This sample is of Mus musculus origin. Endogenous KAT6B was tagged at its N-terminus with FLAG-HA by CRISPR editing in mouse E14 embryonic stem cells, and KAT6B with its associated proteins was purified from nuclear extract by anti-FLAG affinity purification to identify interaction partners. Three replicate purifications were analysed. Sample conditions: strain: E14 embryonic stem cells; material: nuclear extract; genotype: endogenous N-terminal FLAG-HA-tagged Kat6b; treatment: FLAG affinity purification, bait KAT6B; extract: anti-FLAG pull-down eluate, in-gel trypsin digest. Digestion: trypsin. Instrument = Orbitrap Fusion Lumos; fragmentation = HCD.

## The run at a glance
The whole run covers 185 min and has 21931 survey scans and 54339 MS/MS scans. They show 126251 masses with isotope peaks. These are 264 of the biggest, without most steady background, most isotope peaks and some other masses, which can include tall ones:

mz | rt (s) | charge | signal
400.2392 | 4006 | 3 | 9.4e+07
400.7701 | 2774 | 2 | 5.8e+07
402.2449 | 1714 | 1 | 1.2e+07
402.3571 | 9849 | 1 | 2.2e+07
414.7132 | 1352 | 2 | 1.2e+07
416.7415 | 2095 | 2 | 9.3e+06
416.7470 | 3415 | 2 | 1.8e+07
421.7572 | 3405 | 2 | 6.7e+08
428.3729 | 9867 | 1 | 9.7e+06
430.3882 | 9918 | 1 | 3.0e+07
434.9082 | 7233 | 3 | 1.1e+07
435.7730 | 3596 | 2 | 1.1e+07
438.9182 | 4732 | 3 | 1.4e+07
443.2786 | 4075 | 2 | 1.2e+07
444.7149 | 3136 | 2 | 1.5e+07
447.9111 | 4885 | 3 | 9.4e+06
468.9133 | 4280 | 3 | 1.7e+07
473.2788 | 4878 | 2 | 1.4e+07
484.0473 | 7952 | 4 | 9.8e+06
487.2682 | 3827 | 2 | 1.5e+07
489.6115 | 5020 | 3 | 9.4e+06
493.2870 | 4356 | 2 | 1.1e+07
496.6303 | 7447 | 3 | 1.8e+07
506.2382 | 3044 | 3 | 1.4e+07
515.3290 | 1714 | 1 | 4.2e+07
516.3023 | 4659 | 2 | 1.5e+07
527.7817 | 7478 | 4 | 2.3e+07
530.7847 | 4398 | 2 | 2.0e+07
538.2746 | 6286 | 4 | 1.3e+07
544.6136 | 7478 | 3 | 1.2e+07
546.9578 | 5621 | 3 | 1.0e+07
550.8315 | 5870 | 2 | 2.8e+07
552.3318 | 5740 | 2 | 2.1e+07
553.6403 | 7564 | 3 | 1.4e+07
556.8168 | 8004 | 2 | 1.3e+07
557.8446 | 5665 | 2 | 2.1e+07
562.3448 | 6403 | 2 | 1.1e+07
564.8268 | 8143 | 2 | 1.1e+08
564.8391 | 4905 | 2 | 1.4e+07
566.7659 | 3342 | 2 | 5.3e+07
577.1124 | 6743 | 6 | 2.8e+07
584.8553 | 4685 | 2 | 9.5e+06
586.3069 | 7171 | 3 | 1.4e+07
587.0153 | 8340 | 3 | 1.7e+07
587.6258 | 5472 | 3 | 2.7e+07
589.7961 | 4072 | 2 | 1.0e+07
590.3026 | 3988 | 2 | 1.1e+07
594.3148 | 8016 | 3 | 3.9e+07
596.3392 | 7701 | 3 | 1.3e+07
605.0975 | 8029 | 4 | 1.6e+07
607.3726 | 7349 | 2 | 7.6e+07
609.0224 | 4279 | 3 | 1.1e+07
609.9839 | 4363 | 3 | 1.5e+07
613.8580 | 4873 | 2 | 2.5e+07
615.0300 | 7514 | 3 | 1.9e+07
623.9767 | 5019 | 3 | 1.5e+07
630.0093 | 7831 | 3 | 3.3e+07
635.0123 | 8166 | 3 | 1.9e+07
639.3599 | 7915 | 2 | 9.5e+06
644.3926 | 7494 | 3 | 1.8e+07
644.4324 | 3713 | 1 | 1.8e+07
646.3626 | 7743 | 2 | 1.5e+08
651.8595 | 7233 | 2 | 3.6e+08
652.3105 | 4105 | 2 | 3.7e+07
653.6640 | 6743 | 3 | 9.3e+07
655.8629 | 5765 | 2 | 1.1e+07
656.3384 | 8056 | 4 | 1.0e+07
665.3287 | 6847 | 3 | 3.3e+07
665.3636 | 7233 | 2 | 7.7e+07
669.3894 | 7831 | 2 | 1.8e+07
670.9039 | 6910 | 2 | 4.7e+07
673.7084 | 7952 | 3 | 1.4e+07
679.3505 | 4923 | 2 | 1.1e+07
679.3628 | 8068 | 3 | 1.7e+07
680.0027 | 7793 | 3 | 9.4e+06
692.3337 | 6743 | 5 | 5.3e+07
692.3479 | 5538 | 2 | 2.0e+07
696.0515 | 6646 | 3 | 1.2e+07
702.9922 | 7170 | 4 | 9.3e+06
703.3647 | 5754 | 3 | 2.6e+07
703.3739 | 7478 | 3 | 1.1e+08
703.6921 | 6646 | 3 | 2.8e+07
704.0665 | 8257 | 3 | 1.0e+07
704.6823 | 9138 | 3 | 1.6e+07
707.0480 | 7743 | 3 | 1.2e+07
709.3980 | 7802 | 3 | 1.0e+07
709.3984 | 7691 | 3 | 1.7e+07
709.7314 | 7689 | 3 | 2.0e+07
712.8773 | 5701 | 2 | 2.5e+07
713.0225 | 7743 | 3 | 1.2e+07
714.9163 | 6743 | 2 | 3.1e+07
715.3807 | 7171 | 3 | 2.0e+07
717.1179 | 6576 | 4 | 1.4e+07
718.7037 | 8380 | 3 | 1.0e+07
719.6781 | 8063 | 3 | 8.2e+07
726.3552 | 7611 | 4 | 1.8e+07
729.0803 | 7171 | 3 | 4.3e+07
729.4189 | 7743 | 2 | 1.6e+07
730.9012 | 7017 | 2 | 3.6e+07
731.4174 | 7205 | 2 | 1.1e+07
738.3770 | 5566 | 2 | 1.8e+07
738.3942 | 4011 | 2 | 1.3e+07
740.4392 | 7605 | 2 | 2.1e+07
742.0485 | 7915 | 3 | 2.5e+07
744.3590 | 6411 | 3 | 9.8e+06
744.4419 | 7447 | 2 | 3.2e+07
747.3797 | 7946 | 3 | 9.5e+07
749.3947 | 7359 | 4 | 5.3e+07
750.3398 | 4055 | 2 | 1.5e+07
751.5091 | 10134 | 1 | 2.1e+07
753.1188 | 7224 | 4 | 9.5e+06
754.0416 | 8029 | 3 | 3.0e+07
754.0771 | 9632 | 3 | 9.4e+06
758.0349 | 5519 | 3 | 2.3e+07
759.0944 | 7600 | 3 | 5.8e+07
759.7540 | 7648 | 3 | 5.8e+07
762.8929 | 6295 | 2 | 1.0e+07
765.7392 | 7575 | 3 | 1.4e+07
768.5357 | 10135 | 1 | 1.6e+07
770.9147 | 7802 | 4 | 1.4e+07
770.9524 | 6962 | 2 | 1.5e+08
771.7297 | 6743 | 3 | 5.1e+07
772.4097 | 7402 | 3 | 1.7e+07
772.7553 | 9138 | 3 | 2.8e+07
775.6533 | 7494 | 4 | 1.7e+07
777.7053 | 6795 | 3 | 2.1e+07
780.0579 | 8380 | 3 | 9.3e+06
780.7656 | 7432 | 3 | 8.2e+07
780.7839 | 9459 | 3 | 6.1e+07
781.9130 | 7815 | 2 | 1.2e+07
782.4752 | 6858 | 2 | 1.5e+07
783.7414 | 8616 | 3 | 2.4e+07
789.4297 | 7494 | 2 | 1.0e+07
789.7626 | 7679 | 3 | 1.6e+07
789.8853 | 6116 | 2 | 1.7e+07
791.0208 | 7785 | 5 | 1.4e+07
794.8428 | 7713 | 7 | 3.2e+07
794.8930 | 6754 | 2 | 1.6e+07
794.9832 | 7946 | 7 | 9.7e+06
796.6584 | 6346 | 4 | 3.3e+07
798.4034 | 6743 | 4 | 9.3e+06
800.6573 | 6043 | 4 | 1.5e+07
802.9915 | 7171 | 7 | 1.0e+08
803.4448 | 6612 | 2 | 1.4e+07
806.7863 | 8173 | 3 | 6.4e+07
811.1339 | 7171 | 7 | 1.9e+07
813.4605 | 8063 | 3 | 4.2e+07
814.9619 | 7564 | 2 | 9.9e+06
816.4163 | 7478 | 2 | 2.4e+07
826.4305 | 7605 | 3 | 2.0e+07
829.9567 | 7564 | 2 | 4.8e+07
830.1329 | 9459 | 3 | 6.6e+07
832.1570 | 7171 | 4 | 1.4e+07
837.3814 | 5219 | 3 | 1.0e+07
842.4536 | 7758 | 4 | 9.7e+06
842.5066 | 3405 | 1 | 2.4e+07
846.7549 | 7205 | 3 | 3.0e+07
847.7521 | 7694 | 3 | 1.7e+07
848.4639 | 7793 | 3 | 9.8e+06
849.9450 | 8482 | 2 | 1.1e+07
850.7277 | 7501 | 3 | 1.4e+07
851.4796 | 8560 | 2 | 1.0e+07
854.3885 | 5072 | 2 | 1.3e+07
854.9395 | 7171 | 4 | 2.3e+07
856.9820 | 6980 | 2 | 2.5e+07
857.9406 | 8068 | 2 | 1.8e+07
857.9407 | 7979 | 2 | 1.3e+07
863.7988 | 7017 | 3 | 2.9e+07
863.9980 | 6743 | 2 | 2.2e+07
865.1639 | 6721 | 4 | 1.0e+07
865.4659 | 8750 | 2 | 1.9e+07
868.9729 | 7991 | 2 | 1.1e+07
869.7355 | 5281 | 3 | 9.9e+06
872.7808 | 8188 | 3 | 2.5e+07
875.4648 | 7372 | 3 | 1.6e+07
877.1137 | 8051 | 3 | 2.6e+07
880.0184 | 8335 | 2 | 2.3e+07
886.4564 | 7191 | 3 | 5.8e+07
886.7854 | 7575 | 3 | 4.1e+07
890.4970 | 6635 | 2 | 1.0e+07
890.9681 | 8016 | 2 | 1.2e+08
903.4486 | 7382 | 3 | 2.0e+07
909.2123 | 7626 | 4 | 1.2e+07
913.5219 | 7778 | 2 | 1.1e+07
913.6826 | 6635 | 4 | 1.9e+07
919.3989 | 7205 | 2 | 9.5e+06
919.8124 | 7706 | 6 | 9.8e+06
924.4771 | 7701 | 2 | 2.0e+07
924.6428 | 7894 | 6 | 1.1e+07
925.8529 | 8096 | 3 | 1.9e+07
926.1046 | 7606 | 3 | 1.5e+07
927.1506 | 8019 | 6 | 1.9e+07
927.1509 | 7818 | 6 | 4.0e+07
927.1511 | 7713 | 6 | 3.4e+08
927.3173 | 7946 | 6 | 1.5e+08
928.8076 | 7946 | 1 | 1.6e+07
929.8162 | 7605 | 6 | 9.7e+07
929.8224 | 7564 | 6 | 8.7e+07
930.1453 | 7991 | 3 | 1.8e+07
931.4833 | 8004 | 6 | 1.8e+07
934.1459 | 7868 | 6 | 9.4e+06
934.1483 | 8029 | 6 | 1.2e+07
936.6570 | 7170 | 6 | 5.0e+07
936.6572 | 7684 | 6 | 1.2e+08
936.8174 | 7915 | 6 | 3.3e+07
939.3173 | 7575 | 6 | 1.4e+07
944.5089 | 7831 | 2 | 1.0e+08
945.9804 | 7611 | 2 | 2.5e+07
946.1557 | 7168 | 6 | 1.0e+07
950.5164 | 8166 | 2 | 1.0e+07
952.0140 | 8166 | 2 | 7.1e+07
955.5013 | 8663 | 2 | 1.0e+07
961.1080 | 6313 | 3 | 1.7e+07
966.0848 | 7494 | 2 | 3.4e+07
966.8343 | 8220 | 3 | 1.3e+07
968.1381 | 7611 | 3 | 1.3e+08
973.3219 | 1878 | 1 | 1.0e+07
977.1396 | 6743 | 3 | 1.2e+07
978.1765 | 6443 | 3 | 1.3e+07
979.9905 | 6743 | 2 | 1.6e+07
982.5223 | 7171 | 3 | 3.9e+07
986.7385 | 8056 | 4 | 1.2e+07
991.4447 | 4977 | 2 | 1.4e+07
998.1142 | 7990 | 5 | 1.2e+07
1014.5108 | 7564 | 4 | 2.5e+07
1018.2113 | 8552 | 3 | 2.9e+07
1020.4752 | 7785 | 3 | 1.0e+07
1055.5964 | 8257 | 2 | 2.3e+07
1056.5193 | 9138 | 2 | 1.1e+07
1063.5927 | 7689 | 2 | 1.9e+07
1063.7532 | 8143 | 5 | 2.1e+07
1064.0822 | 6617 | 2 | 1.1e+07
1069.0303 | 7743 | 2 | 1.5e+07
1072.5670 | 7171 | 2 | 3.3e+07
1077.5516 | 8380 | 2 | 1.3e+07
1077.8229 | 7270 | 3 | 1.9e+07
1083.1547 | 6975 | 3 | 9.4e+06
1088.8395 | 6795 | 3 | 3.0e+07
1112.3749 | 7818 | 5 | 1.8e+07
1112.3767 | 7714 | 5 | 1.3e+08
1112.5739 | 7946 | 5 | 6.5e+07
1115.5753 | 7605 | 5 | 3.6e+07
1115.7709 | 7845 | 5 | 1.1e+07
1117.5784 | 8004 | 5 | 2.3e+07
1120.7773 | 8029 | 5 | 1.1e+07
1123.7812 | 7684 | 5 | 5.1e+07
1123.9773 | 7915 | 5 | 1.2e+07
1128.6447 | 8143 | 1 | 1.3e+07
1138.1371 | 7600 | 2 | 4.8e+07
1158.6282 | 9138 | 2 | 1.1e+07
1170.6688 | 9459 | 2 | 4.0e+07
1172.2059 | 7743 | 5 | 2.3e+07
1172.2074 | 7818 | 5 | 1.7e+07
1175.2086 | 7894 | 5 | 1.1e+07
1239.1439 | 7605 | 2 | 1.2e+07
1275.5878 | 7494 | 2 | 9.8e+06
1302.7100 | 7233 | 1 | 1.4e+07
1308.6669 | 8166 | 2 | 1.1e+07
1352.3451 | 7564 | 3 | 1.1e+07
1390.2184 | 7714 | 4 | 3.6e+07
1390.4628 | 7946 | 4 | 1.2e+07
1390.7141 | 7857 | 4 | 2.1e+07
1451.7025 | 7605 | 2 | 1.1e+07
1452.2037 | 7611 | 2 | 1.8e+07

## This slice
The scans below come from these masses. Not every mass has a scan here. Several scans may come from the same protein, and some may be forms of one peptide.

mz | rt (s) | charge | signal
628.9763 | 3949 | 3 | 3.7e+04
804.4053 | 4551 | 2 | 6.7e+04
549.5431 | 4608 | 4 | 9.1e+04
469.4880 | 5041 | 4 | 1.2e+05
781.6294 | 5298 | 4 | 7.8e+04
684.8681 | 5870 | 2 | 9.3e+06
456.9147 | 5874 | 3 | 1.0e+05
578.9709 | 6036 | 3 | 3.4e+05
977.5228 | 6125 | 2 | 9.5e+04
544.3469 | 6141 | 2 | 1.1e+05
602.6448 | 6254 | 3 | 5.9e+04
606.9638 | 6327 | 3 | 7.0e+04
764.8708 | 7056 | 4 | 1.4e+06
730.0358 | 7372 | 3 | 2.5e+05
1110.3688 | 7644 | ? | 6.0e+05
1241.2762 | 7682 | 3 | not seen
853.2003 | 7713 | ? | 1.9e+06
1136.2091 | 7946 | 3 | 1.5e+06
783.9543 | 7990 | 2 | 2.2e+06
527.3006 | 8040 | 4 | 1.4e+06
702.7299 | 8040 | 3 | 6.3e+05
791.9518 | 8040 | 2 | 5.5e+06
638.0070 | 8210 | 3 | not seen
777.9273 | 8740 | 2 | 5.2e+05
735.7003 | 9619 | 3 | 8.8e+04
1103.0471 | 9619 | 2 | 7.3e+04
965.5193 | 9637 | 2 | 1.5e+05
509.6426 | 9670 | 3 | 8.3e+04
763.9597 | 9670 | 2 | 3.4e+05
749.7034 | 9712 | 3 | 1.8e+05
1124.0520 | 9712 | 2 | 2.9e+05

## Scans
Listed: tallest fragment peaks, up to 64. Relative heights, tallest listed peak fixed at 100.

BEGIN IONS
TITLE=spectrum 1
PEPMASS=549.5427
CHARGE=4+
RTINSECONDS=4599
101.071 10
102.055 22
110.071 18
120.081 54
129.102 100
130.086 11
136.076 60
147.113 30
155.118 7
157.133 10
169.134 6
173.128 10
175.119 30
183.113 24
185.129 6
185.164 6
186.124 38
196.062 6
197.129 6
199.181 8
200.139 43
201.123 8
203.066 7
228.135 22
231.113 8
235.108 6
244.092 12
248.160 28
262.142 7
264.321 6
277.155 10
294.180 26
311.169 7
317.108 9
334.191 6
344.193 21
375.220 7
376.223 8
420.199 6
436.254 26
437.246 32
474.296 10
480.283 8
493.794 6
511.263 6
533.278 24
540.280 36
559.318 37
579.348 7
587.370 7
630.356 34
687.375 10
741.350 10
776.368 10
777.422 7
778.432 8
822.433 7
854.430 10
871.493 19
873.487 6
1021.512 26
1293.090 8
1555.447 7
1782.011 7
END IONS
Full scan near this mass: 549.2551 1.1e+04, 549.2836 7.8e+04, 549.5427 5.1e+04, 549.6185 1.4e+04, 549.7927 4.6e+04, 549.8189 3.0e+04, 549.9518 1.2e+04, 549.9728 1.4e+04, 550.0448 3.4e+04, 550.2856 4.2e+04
Interpreted peaks: nothing assigned
Potential peptides: unknown

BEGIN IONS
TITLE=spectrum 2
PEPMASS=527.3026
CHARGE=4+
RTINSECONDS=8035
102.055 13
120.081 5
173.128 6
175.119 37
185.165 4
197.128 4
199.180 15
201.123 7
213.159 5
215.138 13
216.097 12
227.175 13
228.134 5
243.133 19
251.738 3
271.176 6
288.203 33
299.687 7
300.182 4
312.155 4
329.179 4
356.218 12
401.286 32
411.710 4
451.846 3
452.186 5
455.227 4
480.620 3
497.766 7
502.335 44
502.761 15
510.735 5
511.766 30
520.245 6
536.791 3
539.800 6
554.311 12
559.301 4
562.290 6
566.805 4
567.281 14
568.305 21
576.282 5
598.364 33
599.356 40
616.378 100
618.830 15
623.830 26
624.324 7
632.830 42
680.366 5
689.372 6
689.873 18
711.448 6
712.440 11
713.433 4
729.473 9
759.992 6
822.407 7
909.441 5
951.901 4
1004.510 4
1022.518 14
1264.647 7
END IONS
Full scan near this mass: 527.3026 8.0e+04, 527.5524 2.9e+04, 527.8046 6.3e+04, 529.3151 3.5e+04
Interpreted peaks:
* 616.378 = y5
* 502.335 = y4
* 632.830 = b11++
* 599.356 = y5-NH3
* 175.119 = y1
* 598.364 = y5-H2O
* 288.203 = y2
* 401.286 = y3
* 511.766 = b9++
* 623.830 = b11-H2O++
* 568.305 = b10++
* 243.133 = internal EL
* 502.761 = b9-H2O++
* 199.180 = internal IL-CO
* 1022.518 = b9
* 215.138 = internal TL
* 227.175 = internal IL
* 102.055 = imm. E
* 216.097 = internal NT
* 356.218 = internal ILE
* 712.440 = y6-NH3
* 299.687 = y5-H2O++
* 822.407 = b7
* 1264.647 = b11
* 624.324 = b11-NH3++
* 201.123 = internal LS
* 711.448 = y6-H2O
* 689.372 = b12++
* 271.176 = y2-NH3
* 173.128 = internal LS-CO
* 452.186 = b4
* 909.441 = b8
* 680.366 = b12-H2O++
* 228.134 = internal LN
* 455.227 = b8++
* 329.179 = internal LNT
* 559.301 = b10-H2O++
* 300.182 = y5-NH3++
* 197.128 = internal TL-H2O
* 1004.510 = b9-H2O
* 411.710 = b7++
Potential peptides:
- GEHQKELSILELLNTLLR | near certain
From: Myb-binding protein 1A (Mybbp1a, Q7TPV4)

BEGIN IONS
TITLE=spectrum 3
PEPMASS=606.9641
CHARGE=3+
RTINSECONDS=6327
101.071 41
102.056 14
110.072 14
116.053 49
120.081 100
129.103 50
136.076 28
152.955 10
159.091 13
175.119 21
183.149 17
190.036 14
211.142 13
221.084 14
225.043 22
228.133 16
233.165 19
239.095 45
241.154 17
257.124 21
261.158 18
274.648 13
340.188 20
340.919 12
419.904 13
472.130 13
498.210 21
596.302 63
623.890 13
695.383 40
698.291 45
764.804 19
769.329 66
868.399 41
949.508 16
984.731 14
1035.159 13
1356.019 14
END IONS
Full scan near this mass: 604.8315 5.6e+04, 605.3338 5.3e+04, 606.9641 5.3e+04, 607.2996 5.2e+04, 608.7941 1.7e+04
Interpreted peaks:
* 769.329 = y6
* 596.302 = b5
* 698.291 = y5
* 101.071 = imm. Q
* 868.399 = y7
* 136.076 = imm. Y
* 498.210 = y3
* 175.119 = y1
* 340.188 = b3
* 241.154 = a2
* 102.056 = imm. E
Potential peptides:
- [Delta:H(2)C(2)]-ELAQQVQQVAAEYC[Carbamidomethyl]R | very likely
From: Probable ATP-dependent RNA helicase DDX5 (Ddx5, Q61656)

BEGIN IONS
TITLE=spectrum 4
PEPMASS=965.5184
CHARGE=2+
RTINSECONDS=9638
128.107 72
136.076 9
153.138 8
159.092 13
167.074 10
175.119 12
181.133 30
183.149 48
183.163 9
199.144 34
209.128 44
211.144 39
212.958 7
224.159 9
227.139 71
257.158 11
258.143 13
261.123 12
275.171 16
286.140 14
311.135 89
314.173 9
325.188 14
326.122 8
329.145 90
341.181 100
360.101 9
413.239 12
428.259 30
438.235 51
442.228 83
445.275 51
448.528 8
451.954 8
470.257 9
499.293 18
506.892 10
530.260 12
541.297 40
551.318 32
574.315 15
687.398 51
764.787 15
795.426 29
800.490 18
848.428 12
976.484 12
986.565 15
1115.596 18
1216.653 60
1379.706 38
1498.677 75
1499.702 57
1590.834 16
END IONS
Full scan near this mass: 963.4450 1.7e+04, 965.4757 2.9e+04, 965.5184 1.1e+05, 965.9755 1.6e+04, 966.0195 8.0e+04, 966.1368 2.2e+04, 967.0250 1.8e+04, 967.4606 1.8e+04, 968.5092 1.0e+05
Interpreted peaks:
* 341.181 = b3
* 438.235 = b4
* 1379.706 = y12
* 551.318 = b5
* 795.426 = y14++
* 175.119 = y1
* 136.076 = imm. Y
Potential peptides:
- DKPPLTDIGVLYEGKER | very likely
From: DENN domain-containing protein 4C (Dennd4c, A6H8H2)

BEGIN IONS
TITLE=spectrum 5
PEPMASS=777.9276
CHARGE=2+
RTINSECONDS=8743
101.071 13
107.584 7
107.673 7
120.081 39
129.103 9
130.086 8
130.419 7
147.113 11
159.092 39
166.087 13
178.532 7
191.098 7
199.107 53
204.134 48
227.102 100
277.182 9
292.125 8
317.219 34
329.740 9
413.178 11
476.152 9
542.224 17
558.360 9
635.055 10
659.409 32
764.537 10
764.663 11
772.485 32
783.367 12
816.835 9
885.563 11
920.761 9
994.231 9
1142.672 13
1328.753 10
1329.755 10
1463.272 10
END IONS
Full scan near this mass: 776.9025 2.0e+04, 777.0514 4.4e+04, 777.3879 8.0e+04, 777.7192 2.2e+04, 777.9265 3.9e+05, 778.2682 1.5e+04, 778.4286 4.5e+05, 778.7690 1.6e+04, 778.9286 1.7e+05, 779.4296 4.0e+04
Interpreted peaks:
* 227.102 = b2
* 199.107 = a2
* 204.134 = y2
* 159.092 = imm. W
* 317.219 = y3
* 659.409 = y6
* 772.485 = y7
* 542.224 = b4
* 101.071 = imm. Q
* 1142.672 = y10
* 783.367 = b6
* 413.178 = b3
* 147.113 = y1
* 885.563 = y8
* 1329.755 = y11 isotope
* 1328.753 = y11
* 558.360 = y5
* 129.103 = y1-H2O
* 130.086 = y1-NH3
Potential peptides:
- PEWEQLITQLLGK | near certain
From: Myb-binding protein 1A (Mybbp1a, Q7TPV4)

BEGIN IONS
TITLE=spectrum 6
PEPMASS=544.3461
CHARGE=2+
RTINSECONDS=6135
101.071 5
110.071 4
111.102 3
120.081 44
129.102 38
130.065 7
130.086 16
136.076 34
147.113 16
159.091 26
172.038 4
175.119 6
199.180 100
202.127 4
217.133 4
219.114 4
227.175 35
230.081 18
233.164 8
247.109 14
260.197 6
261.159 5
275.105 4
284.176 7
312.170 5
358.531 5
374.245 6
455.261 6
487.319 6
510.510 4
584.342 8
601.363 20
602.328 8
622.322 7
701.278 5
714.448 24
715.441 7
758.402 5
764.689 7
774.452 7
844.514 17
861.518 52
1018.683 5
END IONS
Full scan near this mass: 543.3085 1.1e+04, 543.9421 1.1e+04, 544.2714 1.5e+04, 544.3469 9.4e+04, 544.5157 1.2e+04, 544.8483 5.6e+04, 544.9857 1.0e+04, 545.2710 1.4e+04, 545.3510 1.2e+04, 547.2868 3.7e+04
Interpreted peaks:
* 199.180 = a2
* 861.518 = y7
* 120.081 = imm. F
* 129.102 = y1-H2O
* 227.175 = b2
* 714.448 = y6
* 601.363 = y5
* 147.113 = y1
* 130.086 = y1-NH3
* 233.164 = internal IF-CO
* 584.342 = y5-NH3
* 455.261 = internal LQNV
* 260.197 = y2
* 487.319 = b4
* 374.245 = b3
* 261.159 = internal IF
* 101.071 = imm. Q
Potential peptides:
- LIFLQNVIK | near certain
From: Integrator complex subunit 6 (Ints6, Q6PCM2)

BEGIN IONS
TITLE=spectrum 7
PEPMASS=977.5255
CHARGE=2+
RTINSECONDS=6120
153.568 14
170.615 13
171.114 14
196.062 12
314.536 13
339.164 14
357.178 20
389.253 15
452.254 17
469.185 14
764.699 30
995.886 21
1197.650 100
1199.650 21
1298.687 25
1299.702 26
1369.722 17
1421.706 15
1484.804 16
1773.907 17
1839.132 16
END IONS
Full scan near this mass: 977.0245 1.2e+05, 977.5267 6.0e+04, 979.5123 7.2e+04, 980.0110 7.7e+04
Interpreted peaks: nothing assigned
Potential peptides: unidentified

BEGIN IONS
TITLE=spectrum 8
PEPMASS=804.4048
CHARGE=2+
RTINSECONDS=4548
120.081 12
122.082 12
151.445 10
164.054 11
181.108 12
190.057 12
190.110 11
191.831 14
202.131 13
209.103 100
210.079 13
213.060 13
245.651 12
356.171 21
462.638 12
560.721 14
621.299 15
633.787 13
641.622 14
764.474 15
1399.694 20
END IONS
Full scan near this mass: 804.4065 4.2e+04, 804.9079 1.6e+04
Interpreted peaks:
* 209.103 = b2
* 356.171 = b3
* 1399.694 = y13
* 181.108 = a2
* 120.081 = imm. F
Potential peptides:
- AHFFVEDATTASALK | toss-up
From: Nuclear RNA export factor 1 (Nxf1, Q99JX7), if the peptide is right

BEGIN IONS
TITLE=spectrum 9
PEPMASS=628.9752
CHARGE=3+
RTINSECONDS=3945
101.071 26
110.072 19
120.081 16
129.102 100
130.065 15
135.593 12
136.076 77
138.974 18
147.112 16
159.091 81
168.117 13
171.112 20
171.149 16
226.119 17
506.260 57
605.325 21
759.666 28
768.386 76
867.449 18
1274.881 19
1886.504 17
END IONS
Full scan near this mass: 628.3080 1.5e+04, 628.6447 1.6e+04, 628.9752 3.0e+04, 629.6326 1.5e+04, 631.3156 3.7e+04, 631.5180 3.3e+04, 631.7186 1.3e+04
Interpreted peaks:
* 129.102 = y1-H2O
* 159.091 = imm. W
* 136.076 = imm. Y
* 768.386 = y7
* 506.260 = y5
* 101.071 = imm. Q
* 605.325 = y6
* 867.449 = y8
* 226.119 = internal PQ
* 147.112 = y1
Potential peptides:
- KSPQTC[Carbamidomethyl]WQVYVSNSAK with an M+2 precursor | very likely
From: Integrator complex subunit 6 (Ints6, Q6PCM2)

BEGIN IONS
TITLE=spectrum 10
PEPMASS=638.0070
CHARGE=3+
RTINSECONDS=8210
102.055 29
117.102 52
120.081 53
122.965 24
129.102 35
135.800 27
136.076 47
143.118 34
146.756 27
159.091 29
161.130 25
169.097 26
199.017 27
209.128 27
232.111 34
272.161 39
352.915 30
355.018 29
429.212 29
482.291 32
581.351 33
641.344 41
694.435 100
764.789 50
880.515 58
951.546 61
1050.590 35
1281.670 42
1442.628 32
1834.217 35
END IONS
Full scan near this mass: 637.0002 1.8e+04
Interpreted peaks:
* 694.435 = y6
* 951.546 = y8
* 880.515 = y7
* 1281.670 = y11
* 641.344 = y11++
* 272.161 = internal SLA
* 232.111 = a2
* 581.351 = y5
* 482.291 = y4
* 159.091 = imm. W
Potential peptides:
- VC[Carbamidomethyl]SLAVC[Carbamidomethyl]AVAWLVAHVR with an M+1 precursor | very likely
From: Mediator of RNA polymerase II transcription subunit 24 (Med24, Q99K74)

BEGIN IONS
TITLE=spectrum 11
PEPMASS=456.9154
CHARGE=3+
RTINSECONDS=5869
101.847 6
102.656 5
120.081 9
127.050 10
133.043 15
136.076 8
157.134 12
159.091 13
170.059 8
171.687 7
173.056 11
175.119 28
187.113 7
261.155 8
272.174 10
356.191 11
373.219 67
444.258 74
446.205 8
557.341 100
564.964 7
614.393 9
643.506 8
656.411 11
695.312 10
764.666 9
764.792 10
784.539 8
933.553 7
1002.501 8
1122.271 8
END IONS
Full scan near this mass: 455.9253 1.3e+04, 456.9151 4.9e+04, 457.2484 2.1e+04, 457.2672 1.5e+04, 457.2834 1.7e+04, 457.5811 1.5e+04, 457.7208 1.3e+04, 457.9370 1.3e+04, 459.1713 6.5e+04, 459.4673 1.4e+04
Interpreted peaks:
* 557.341 = y5
* 444.258 = y4
* 373.219 = y3
* 175.119 = y1
* 133.043 = imm. C(cam)
* 356.191 = y3-NH3
* 173.056 = b2
* 656.411 = y6
* 695.312 = b7-H2O
* 187.113 = y3++
Potential peptides:
- GDGPIC[Carbamidomethyl]LVLAPTR | near certain
From: Probable ATP-dependent RNA helicase DDX5 (Ddx5, Q61656) (or a close relative)

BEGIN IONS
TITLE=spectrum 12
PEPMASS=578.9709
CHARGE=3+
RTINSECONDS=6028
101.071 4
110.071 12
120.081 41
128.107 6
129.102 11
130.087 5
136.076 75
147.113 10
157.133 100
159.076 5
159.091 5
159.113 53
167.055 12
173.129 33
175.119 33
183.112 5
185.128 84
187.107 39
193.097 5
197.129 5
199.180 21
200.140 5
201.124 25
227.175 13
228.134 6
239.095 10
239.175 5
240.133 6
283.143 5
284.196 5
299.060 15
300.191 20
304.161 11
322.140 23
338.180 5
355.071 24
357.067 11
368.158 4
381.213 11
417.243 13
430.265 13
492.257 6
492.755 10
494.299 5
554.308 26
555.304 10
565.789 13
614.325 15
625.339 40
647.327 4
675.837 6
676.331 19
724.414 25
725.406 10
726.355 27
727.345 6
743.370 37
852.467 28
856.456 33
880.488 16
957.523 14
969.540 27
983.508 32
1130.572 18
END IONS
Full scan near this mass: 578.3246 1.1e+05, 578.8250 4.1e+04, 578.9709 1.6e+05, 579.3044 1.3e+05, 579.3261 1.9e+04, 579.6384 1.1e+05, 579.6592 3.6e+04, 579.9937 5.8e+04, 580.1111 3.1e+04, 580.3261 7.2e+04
Interpreted peaks:
* 157.133 = a2
* 185.128 = b2
* 136.076 = imm. Y
* 120.081 = imm. F
* 625.339 = y5
* 175.119 = y1
* 173.129 = internal VT-CO
* 983.508 = y8
* 852.467 = y7
* 726.355 = y12++
* 554.308 = y4
* 724.414 = y6
* 201.124 = internal VT
* 322.140 = internal TGY
* 1130.572 = y9
* 565.789 = y9++
* 417.243 = y3
* 110.071 = imm. H
* 304.161 = y2
* 492.257 = y8++
* 228.134 = internal QV
* 675.837 = y11++
* 183.112 = internal VT-H2O
* 159.076 = internal TG
* 200.140 = internal QV-CO
* 284.196 = b3
* 101.071 = imm. Q
* 647.327 = y10++
* 368.158 = internal GYF
Potential peptides:
- ALVTGYFMQVAHLER | near certain
From: ATP-dependent RNA helicase DHX15 (Dhx15, O35286)

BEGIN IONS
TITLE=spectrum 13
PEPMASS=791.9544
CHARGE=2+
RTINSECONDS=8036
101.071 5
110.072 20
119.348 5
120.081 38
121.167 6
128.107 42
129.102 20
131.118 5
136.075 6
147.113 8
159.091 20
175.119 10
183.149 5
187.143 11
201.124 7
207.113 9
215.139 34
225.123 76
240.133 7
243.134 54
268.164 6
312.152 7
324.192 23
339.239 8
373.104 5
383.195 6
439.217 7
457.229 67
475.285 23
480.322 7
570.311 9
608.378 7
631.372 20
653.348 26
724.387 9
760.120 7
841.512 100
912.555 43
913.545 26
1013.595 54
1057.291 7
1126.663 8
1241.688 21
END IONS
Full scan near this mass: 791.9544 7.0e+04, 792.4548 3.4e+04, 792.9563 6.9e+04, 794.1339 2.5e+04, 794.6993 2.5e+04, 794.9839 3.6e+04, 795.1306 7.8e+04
Interpreted peaks:
* 841.512 = y8
* 225.123 = b2-H2O
* 457.229 = b4
* 1013.595 = y10
* 243.134 = b2
* 912.555 = y9
* 128.107 = a1
* 215.139 = a2
* 653.348 = b6-H2O
* 475.285 = y4
* 324.192 = b3-H2O
* 1241.688 = y12
* 129.102 = y1-H2O
* 631.372 = y6
* 570.311 = b5
* 724.387 = b7-H2O
* 1126.663 = y11
* 147.113 = y1
* 439.217 = b4-H2O
* 608.378 = internal PLGVLQ
* 268.164 = internal PLG
* 101.071 = imm. Q
Potential peptides:
- [Acetyl]-LSVDLTAPLGVLQSK | likely
From: Myb-binding protein 1A (Mybbp1a, Q7TPV4), if the peptide is right

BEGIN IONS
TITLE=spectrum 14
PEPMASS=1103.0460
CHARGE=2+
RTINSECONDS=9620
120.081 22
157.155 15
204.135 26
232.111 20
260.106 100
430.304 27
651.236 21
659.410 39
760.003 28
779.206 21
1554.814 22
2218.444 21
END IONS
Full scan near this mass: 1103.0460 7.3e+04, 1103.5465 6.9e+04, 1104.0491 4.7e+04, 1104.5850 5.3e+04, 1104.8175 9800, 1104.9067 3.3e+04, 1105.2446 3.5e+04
Interpreted peaks:
* 260.106 = b2
* 659.410 = y6
* 430.304 = y4
* 204.135 = y2
* 120.081 = imm. F
* 232.111 = a2
Potential peptides:
- VC[Carbamidomethyl]FEDPEWEQLITQLLGK | very likely
From: Myb-binding protein 1A (Mybbp1a, Q7TPV4)

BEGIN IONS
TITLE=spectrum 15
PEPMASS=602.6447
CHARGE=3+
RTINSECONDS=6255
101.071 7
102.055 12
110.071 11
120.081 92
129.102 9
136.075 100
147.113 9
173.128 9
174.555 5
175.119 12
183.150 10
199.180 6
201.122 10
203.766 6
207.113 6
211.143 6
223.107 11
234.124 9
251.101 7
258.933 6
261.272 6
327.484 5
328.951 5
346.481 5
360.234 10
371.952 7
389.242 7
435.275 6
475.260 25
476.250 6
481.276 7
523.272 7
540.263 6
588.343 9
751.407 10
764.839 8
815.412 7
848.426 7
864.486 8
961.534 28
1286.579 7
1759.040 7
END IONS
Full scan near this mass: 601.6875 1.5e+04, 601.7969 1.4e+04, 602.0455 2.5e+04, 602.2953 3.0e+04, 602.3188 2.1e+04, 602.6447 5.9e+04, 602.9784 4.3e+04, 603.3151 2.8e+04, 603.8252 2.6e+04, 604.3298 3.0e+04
Interpreted peaks:
* 136.075 = imm. Y
* 120.081 = imm. F
* 961.534 = y8
* 475.260 = y4
* 175.119 = y1
* 223.107 = a2
* 360.234 = y3
* 751.407 = y6
* 183.150 = internal PL-CO
* 588.343 = y5
* 864.486 = y7
* 481.276 = y8++
* 251.101 = b2
* 211.143 = internal PL
Potential peptides:
- YSNFVSFPLYLN[Deamidated]GKR | near certain
From: Heat shock protein 75 kDa, mitochondrial (Trap1, Q9CQN1)

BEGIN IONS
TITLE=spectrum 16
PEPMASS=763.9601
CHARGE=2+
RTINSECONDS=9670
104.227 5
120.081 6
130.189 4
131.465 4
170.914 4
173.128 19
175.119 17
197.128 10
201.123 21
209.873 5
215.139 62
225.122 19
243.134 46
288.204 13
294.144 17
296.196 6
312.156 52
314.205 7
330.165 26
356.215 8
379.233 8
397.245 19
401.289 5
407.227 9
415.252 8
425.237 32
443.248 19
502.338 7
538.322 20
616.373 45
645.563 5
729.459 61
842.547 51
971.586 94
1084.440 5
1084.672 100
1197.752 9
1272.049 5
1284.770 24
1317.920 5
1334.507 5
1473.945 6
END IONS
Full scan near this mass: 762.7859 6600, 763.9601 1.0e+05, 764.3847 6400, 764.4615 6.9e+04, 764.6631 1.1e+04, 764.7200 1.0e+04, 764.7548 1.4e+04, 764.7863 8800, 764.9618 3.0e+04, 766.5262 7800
Relative to scan 2, the neutral mass is about 579.28 Da lighter. Shared peaks include scan 2's y1, y2, y3, y4 and y5. Shifted by that mass: that scan's b7 to 243.134 (b2 here), b8 to 330.165 (b3 here), b9 to 443.248 (b4 here).
Interpreted peaks:
* 1084.672 = y9
* 971.586 = y8
* 215.139 = a2
* 729.459 = y6
* 312.156 = b3-H2O
* 842.547 = y7
* 243.134 = b2
* 616.373 = y5
* 425.237 = b4-H2O
* 330.165 = b3
* 1284.770 = y11
* 201.123 = internal LS
* 538.322 = b5-H2O
* 225.122 = b2-H2O
* 173.128 = internal LS-CO
* 443.248 = b4
* 175.119 = y1
* 288.204 = y2
* 1197.752 = y10
* 415.252 = a4
* 356.215 = internal ILE
* 314.205 = internal LSI
* 502.338 = y4
* 296.196 = internal LSI-H2O
* 401.289 = y3
Potential peptides:
- ELSILELLNTLLR | near certain
From: Myb-binding protein 1A (Mybbp1a, Q7TPV4)

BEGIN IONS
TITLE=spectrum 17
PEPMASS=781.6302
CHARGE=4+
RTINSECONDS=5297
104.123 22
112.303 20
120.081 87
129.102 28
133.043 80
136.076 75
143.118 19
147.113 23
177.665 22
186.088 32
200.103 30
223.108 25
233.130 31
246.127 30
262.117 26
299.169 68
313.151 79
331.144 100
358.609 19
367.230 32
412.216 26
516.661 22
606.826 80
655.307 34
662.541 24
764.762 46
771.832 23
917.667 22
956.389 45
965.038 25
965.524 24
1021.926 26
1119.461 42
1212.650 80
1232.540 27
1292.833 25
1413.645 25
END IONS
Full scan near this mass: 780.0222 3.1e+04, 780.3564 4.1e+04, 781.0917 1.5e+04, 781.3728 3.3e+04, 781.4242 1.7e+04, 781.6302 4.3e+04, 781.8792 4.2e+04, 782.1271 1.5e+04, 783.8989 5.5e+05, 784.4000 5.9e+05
Interpreted peaks:
* 1212.650 = y10
* 133.043 = imm. C(cam)
* 606.826 = y10++
* 136.076 = imm. Y
* 299.169 = b3
* 186.088 = b2
* 129.102 = y1-H2O
* 147.113 = y1
Potential peptides:
- QGLLYAYHDGAC[Carbamidomethyl]C[Carbamidomethyl]SLSIPYNPQNPVRK with an M+2 precursor | toss-up
From: Nuclear RNA export factor 1 (Nxf1, Q99JX7), if the peptide is right

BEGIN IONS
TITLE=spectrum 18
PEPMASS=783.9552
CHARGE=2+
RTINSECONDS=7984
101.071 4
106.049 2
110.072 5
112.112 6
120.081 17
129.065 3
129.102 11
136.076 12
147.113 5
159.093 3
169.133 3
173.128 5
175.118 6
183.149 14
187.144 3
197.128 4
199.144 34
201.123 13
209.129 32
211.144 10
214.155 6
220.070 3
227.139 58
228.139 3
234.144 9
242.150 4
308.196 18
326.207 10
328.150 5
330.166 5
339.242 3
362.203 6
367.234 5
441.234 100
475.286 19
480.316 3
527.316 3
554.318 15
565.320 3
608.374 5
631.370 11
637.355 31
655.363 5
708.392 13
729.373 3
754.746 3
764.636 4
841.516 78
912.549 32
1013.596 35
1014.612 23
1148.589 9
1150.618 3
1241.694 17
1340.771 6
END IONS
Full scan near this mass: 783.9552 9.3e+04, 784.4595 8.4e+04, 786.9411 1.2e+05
Interpreted peaks:
* 441.234 = b4
* 841.516 = y8
* 227.139 = b2
* 1013.596 = y10
* 199.144 = a2
* 912.549 = y9
* 209.129 = b2-H2O
* 637.355 = b6-H2O
* 475.286 = y4
* 308.196 = b3-H2O
* 1241.694 = y12
* 554.318 = b5
* 183.149 = internal PL-CO
* 708.392 = b7-H2O
* 129.102 = y1-H2O
* 631.370 = y6
* 326.207 = b3
* 211.144 = internal PL
* 234.144 = y2
* 214.155 = internal LQ-CO
* 112.112 = a1
* 1340.771 = y13
* 362.203 = y3
* 608.374 = internal PLGVLQ
* 367.234 = internal PLGV
* 655.363 = b6
* 330.166 = internal DLT
* 147.113 = y1
* 242.150 = internal LQ
* 101.071 = imm. Q
* 480.316 = internal PLGVL
Potential peptides:
- [Delta:H(2)C(2)]-LSVDLTAPLGVLQSK | very likely
From: Myb-binding protein 1A (Mybbp1a, Q7TPV4)

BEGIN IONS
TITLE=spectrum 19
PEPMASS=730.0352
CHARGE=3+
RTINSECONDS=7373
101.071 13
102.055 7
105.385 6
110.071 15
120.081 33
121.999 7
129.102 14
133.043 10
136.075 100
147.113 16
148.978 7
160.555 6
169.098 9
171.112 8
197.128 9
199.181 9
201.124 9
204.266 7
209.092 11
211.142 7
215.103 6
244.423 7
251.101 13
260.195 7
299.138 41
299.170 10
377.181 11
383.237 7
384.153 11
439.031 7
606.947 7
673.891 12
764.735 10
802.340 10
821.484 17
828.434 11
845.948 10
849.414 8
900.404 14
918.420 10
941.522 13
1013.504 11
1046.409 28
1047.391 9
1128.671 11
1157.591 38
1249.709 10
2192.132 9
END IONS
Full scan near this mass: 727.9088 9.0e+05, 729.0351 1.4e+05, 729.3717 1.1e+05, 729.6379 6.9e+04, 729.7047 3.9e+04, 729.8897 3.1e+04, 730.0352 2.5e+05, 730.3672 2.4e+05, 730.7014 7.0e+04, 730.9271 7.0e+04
Interpreted peaks:
* 136.075 = imm. Y
* 1157.591 = y10
* 147.113 = y1
* 110.071 = imm. H
* 900.404 = b8-H2O
* 129.102 = y1-H2O
* 941.522 = y8
* 251.101 = internal SY
* 101.071 = a1
* 1013.504 = b9-H2O
* 828.434 = y7
* 209.092 = b2-NH3
* 133.043 = imm. C(cam)
* 918.420 = b8
* 197.128 = internal PV
* 383.237 = y3
* 102.055 = imm. E
* 215.103 = internal DV
Potential peptides:
- QPVSYEDVITDLC[Carbamidomethyl]ATLHVK | very likely
From: Protein TASOR 2 (Tasor2, Q5DTT3)

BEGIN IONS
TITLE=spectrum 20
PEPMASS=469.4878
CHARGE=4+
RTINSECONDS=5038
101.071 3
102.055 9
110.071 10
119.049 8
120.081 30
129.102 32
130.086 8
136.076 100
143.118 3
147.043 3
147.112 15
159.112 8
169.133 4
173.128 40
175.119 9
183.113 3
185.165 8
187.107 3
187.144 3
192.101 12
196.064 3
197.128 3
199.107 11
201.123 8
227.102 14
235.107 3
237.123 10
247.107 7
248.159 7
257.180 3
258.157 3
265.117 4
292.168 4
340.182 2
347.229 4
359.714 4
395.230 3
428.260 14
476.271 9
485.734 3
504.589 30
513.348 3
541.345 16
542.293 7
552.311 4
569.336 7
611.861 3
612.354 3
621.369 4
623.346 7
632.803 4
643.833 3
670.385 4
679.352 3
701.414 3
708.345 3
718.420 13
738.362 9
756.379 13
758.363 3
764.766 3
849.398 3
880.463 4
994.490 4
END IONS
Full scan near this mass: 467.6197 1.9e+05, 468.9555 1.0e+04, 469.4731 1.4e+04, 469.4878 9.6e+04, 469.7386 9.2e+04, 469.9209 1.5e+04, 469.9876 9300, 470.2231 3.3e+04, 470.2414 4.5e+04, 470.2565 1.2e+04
Interpreted peaks:
* 136.076 = imm. Y
* 173.128 = internal TV-CO
* 129.102 = y1-H2O
* 504.589 = y12+++
* 120.081 = imm. F
* 147.112 = y1
* 227.102 = internal PE
* 756.379 = y12++
* 199.107 = internal PE-CO
* 237.123 = a2
* 110.071 = imm. H
* 102.055 = imm. E
* 130.086 = y1-NH3
* 201.123 = internal TV
* 248.159 = y2
* 542.293 = y4
* 247.107 = b2-H2O
* 265.117 = b2
* 994.490 = y8
* 169.133 = internal VP-CO
* 183.113 = internal TV-H2O
* 197.128 = internal VP
* 679.352 = y5
* 395.230 = y3
* 340.182 = y5++
Potential peptides:
- YTVPEYKDSLHFFTK | near certain
From: Guanine nucleotide-binding protein-like 3 (Gnl3, Q8CI11)

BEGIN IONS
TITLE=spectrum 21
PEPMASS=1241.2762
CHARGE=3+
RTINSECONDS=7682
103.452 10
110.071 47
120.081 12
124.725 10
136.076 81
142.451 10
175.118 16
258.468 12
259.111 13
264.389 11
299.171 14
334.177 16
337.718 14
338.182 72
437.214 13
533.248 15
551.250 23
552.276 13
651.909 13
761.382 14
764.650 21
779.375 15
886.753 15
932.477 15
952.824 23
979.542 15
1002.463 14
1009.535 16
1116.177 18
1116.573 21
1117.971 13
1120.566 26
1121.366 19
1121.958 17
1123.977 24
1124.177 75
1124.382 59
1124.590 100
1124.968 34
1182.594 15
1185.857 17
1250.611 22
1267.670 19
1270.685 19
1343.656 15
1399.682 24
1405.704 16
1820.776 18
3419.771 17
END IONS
Interpreted peaks:
* 136.076 = imm. Y
* 338.182 = y2
* 110.071 = imm. H
* 175.118 = y1
* 334.177 = b3
* 1002.463 = y8
* 299.171 = internal LGQ
* 552.276 = y4
* 120.081 = imm. F
Potential peptides:
- GIYYQAEVLGQPIVWIAPYAFSHDHPTDVDYR with an M+1 precursor | toss-up
- GIYYQAEVLGQ[Deamidated]PIVWIAPYAFSHDHPTDVDYR | long shot
The extra dalton could be deamidation or an isotope peak.
From: Pescadillo homolog (Pes1, Q9EQ61), if the peptide is right

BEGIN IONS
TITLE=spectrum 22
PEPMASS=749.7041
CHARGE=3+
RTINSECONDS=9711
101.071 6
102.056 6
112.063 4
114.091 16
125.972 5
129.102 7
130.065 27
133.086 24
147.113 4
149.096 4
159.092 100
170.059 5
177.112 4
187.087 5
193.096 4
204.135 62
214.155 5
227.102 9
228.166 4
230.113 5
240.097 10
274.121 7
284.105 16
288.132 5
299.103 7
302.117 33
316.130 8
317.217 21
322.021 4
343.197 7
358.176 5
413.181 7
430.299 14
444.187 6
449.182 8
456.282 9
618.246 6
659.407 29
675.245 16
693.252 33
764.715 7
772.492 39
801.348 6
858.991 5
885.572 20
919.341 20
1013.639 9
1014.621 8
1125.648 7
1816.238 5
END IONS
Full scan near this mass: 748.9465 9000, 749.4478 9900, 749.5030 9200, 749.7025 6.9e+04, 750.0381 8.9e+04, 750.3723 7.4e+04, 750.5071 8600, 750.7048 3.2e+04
Against scan 14, the neutral mass is about 42.01 Da heavier. Shared peaks include scan 14's y2, y4 and y6. Moved by the same mass: that scan's b2 to 302.117.
Interpreted peaks:
* 159.092 = imm. W
* 204.135 = y2
* 772.492 = y7
* 693.252 = b5
* 302.117 = b2
* 659.407 = y6
* 317.217 = y3
* 919.341 = b7
* 885.572 = y8
* 114.091 = a1
* 675.245 = b5-H2O
* 284.105 = b2-H2O
* 430.299 = y4
* 456.282 = internal QLIT
* 1013.639 = y9
* 227.102 = internal PE
* 449.182 = b3
* 316.130 = internal EW
* 343.197 = internal ITQ
* 413.181 = internal PEW
* 274.121 = a2
* 1125.648 = y10-NH3
* 129.102 = y1-H2O
* 101.071 = imm. Q
* 444.187 = internal WEQ
* 102.056 = imm. E
* 230.113 = internal TQ
* 288.132 = internal EW-CO
* 147.113 = y1
Potential peptides:
- [Acetyl]-VC[Carbamidomethyl]FEDPEWEQLITQLLGK | very likely
From: Myb-binding protein 1A (Mybbp1a, Q7TPV4)

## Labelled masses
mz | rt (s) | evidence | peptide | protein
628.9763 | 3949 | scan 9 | KSPQTC[Carbamidomethyl]WQVYVSNSAK with an M+2 precursor | Ints6
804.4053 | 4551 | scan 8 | AHFFVEDATTASALK (uncertain) | Nxf1, if the peptide is right
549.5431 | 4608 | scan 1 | unknown | -
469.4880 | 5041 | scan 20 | YTVPEYKDSLHFFTK | Gnl3
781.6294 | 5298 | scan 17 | QGLLYAYHDGAC[Carbamidomethyl]C[Carbamidomethyl]SLSIPYNPQNPVRK with an M+2 precursor (uncertain) | Nxf1, if the peptide is right
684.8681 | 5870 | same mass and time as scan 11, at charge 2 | GDGPIC[Carbamidomethyl]LVLAPTR | Ddx5 (or a close relative)
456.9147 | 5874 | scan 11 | GDGPIC[Carbamidomethyl]LVLAPTR | Ddx5 (or a close relative)
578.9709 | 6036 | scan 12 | ALVTGYFMQVAHLER | Dhx15
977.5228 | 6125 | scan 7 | unknown | -
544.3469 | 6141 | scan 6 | LIFLQNVIK | Ints6
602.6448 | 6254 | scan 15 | YSNFVSFPLYLN[Deamidated]GKR | Trap1
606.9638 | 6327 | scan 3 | [Delta:H(2)C(2)]-ELAQQVQQVAAEYC[Carbamidomethyl]R | Ddx5
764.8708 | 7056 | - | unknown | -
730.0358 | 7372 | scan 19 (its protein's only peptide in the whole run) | QPVSYEDVITDLC[Carbamidomethyl]ATLHVK | Tasor2 (rests on one peptide)
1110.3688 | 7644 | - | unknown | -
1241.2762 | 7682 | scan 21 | GIYYQAEVLGQPIVWIAPYAFSHDHPTDVDYR with an M+1 precursor (uncertain) | Pes1, if the peptide is right
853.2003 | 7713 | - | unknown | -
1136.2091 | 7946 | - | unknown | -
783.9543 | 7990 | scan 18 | [Delta:H(2)C(2)]-LSVDLTAPLGVLQSK | Mybbp1a
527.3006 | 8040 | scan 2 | GEHQKELSILELLNTLLR | Mybbp1a
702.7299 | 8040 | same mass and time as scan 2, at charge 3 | GEHQKELSILELLNTLLR | Mybbp1a
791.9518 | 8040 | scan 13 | [Acetyl]-LSVDLTAPLGVLQSK (uncertain) | Mybbp1a, if the peptide is right
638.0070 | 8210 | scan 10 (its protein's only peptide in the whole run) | VC[Carbamidomethyl]SLAVC[Carbamidomethyl]AVAWLVAHVR with an M+1 precursor | Med24 (rests on one peptide)
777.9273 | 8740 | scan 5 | PEWEQLITQLLGK | Mybbp1a
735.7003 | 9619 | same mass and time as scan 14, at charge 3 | VC[Carbamidomethyl]FEDPEWEQLITQLLGK | Mybbp1a
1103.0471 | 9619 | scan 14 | VC[Carbamidomethyl]FEDPEWEQLITQLLGK | Mybbp1a
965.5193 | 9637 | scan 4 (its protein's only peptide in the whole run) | DKPPLTDIGVLYEGKER | Dennd4c (rests on one peptide)
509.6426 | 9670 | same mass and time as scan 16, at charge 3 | ELSILELLNTLLR | Mybbp1a
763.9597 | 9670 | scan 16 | ELSILELLNTLLR | Mybbp1a
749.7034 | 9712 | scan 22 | [Acetyl]-VC[Carbamidomethyl]FEDPEWEQLITQLLGK | Mybbp1a
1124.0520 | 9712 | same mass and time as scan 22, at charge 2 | [Acetyl]-VC[Carbamidomethyl]FEDPEWEQLITQLLGK | Mybbp1a

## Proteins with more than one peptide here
- Scans 2, 5, 14, 16, 18 and 22: 5 peptides of Myb-binding protein 1A (Mybbp1a, Q7TPV4). These scans cover residues 1042-1059, 1074-1091 and 1098-1112 of its 1344 residues. Scan 13 may belong here too.
- Scans 3 and 11: 2 peptides of Probable ATP-dependent RNA helicase DDX5 (Ddx5, Q61656). These scans cover residues 165-192 of its 614 residues. 1 of the peptides could also come from a close relative.
- Scans 6 and 9: 2 peptides of Integrator complex subunit 6 (Ints6, Q6PCM2). These scans cover residues 342-357 and 841-849 of its 883 residues.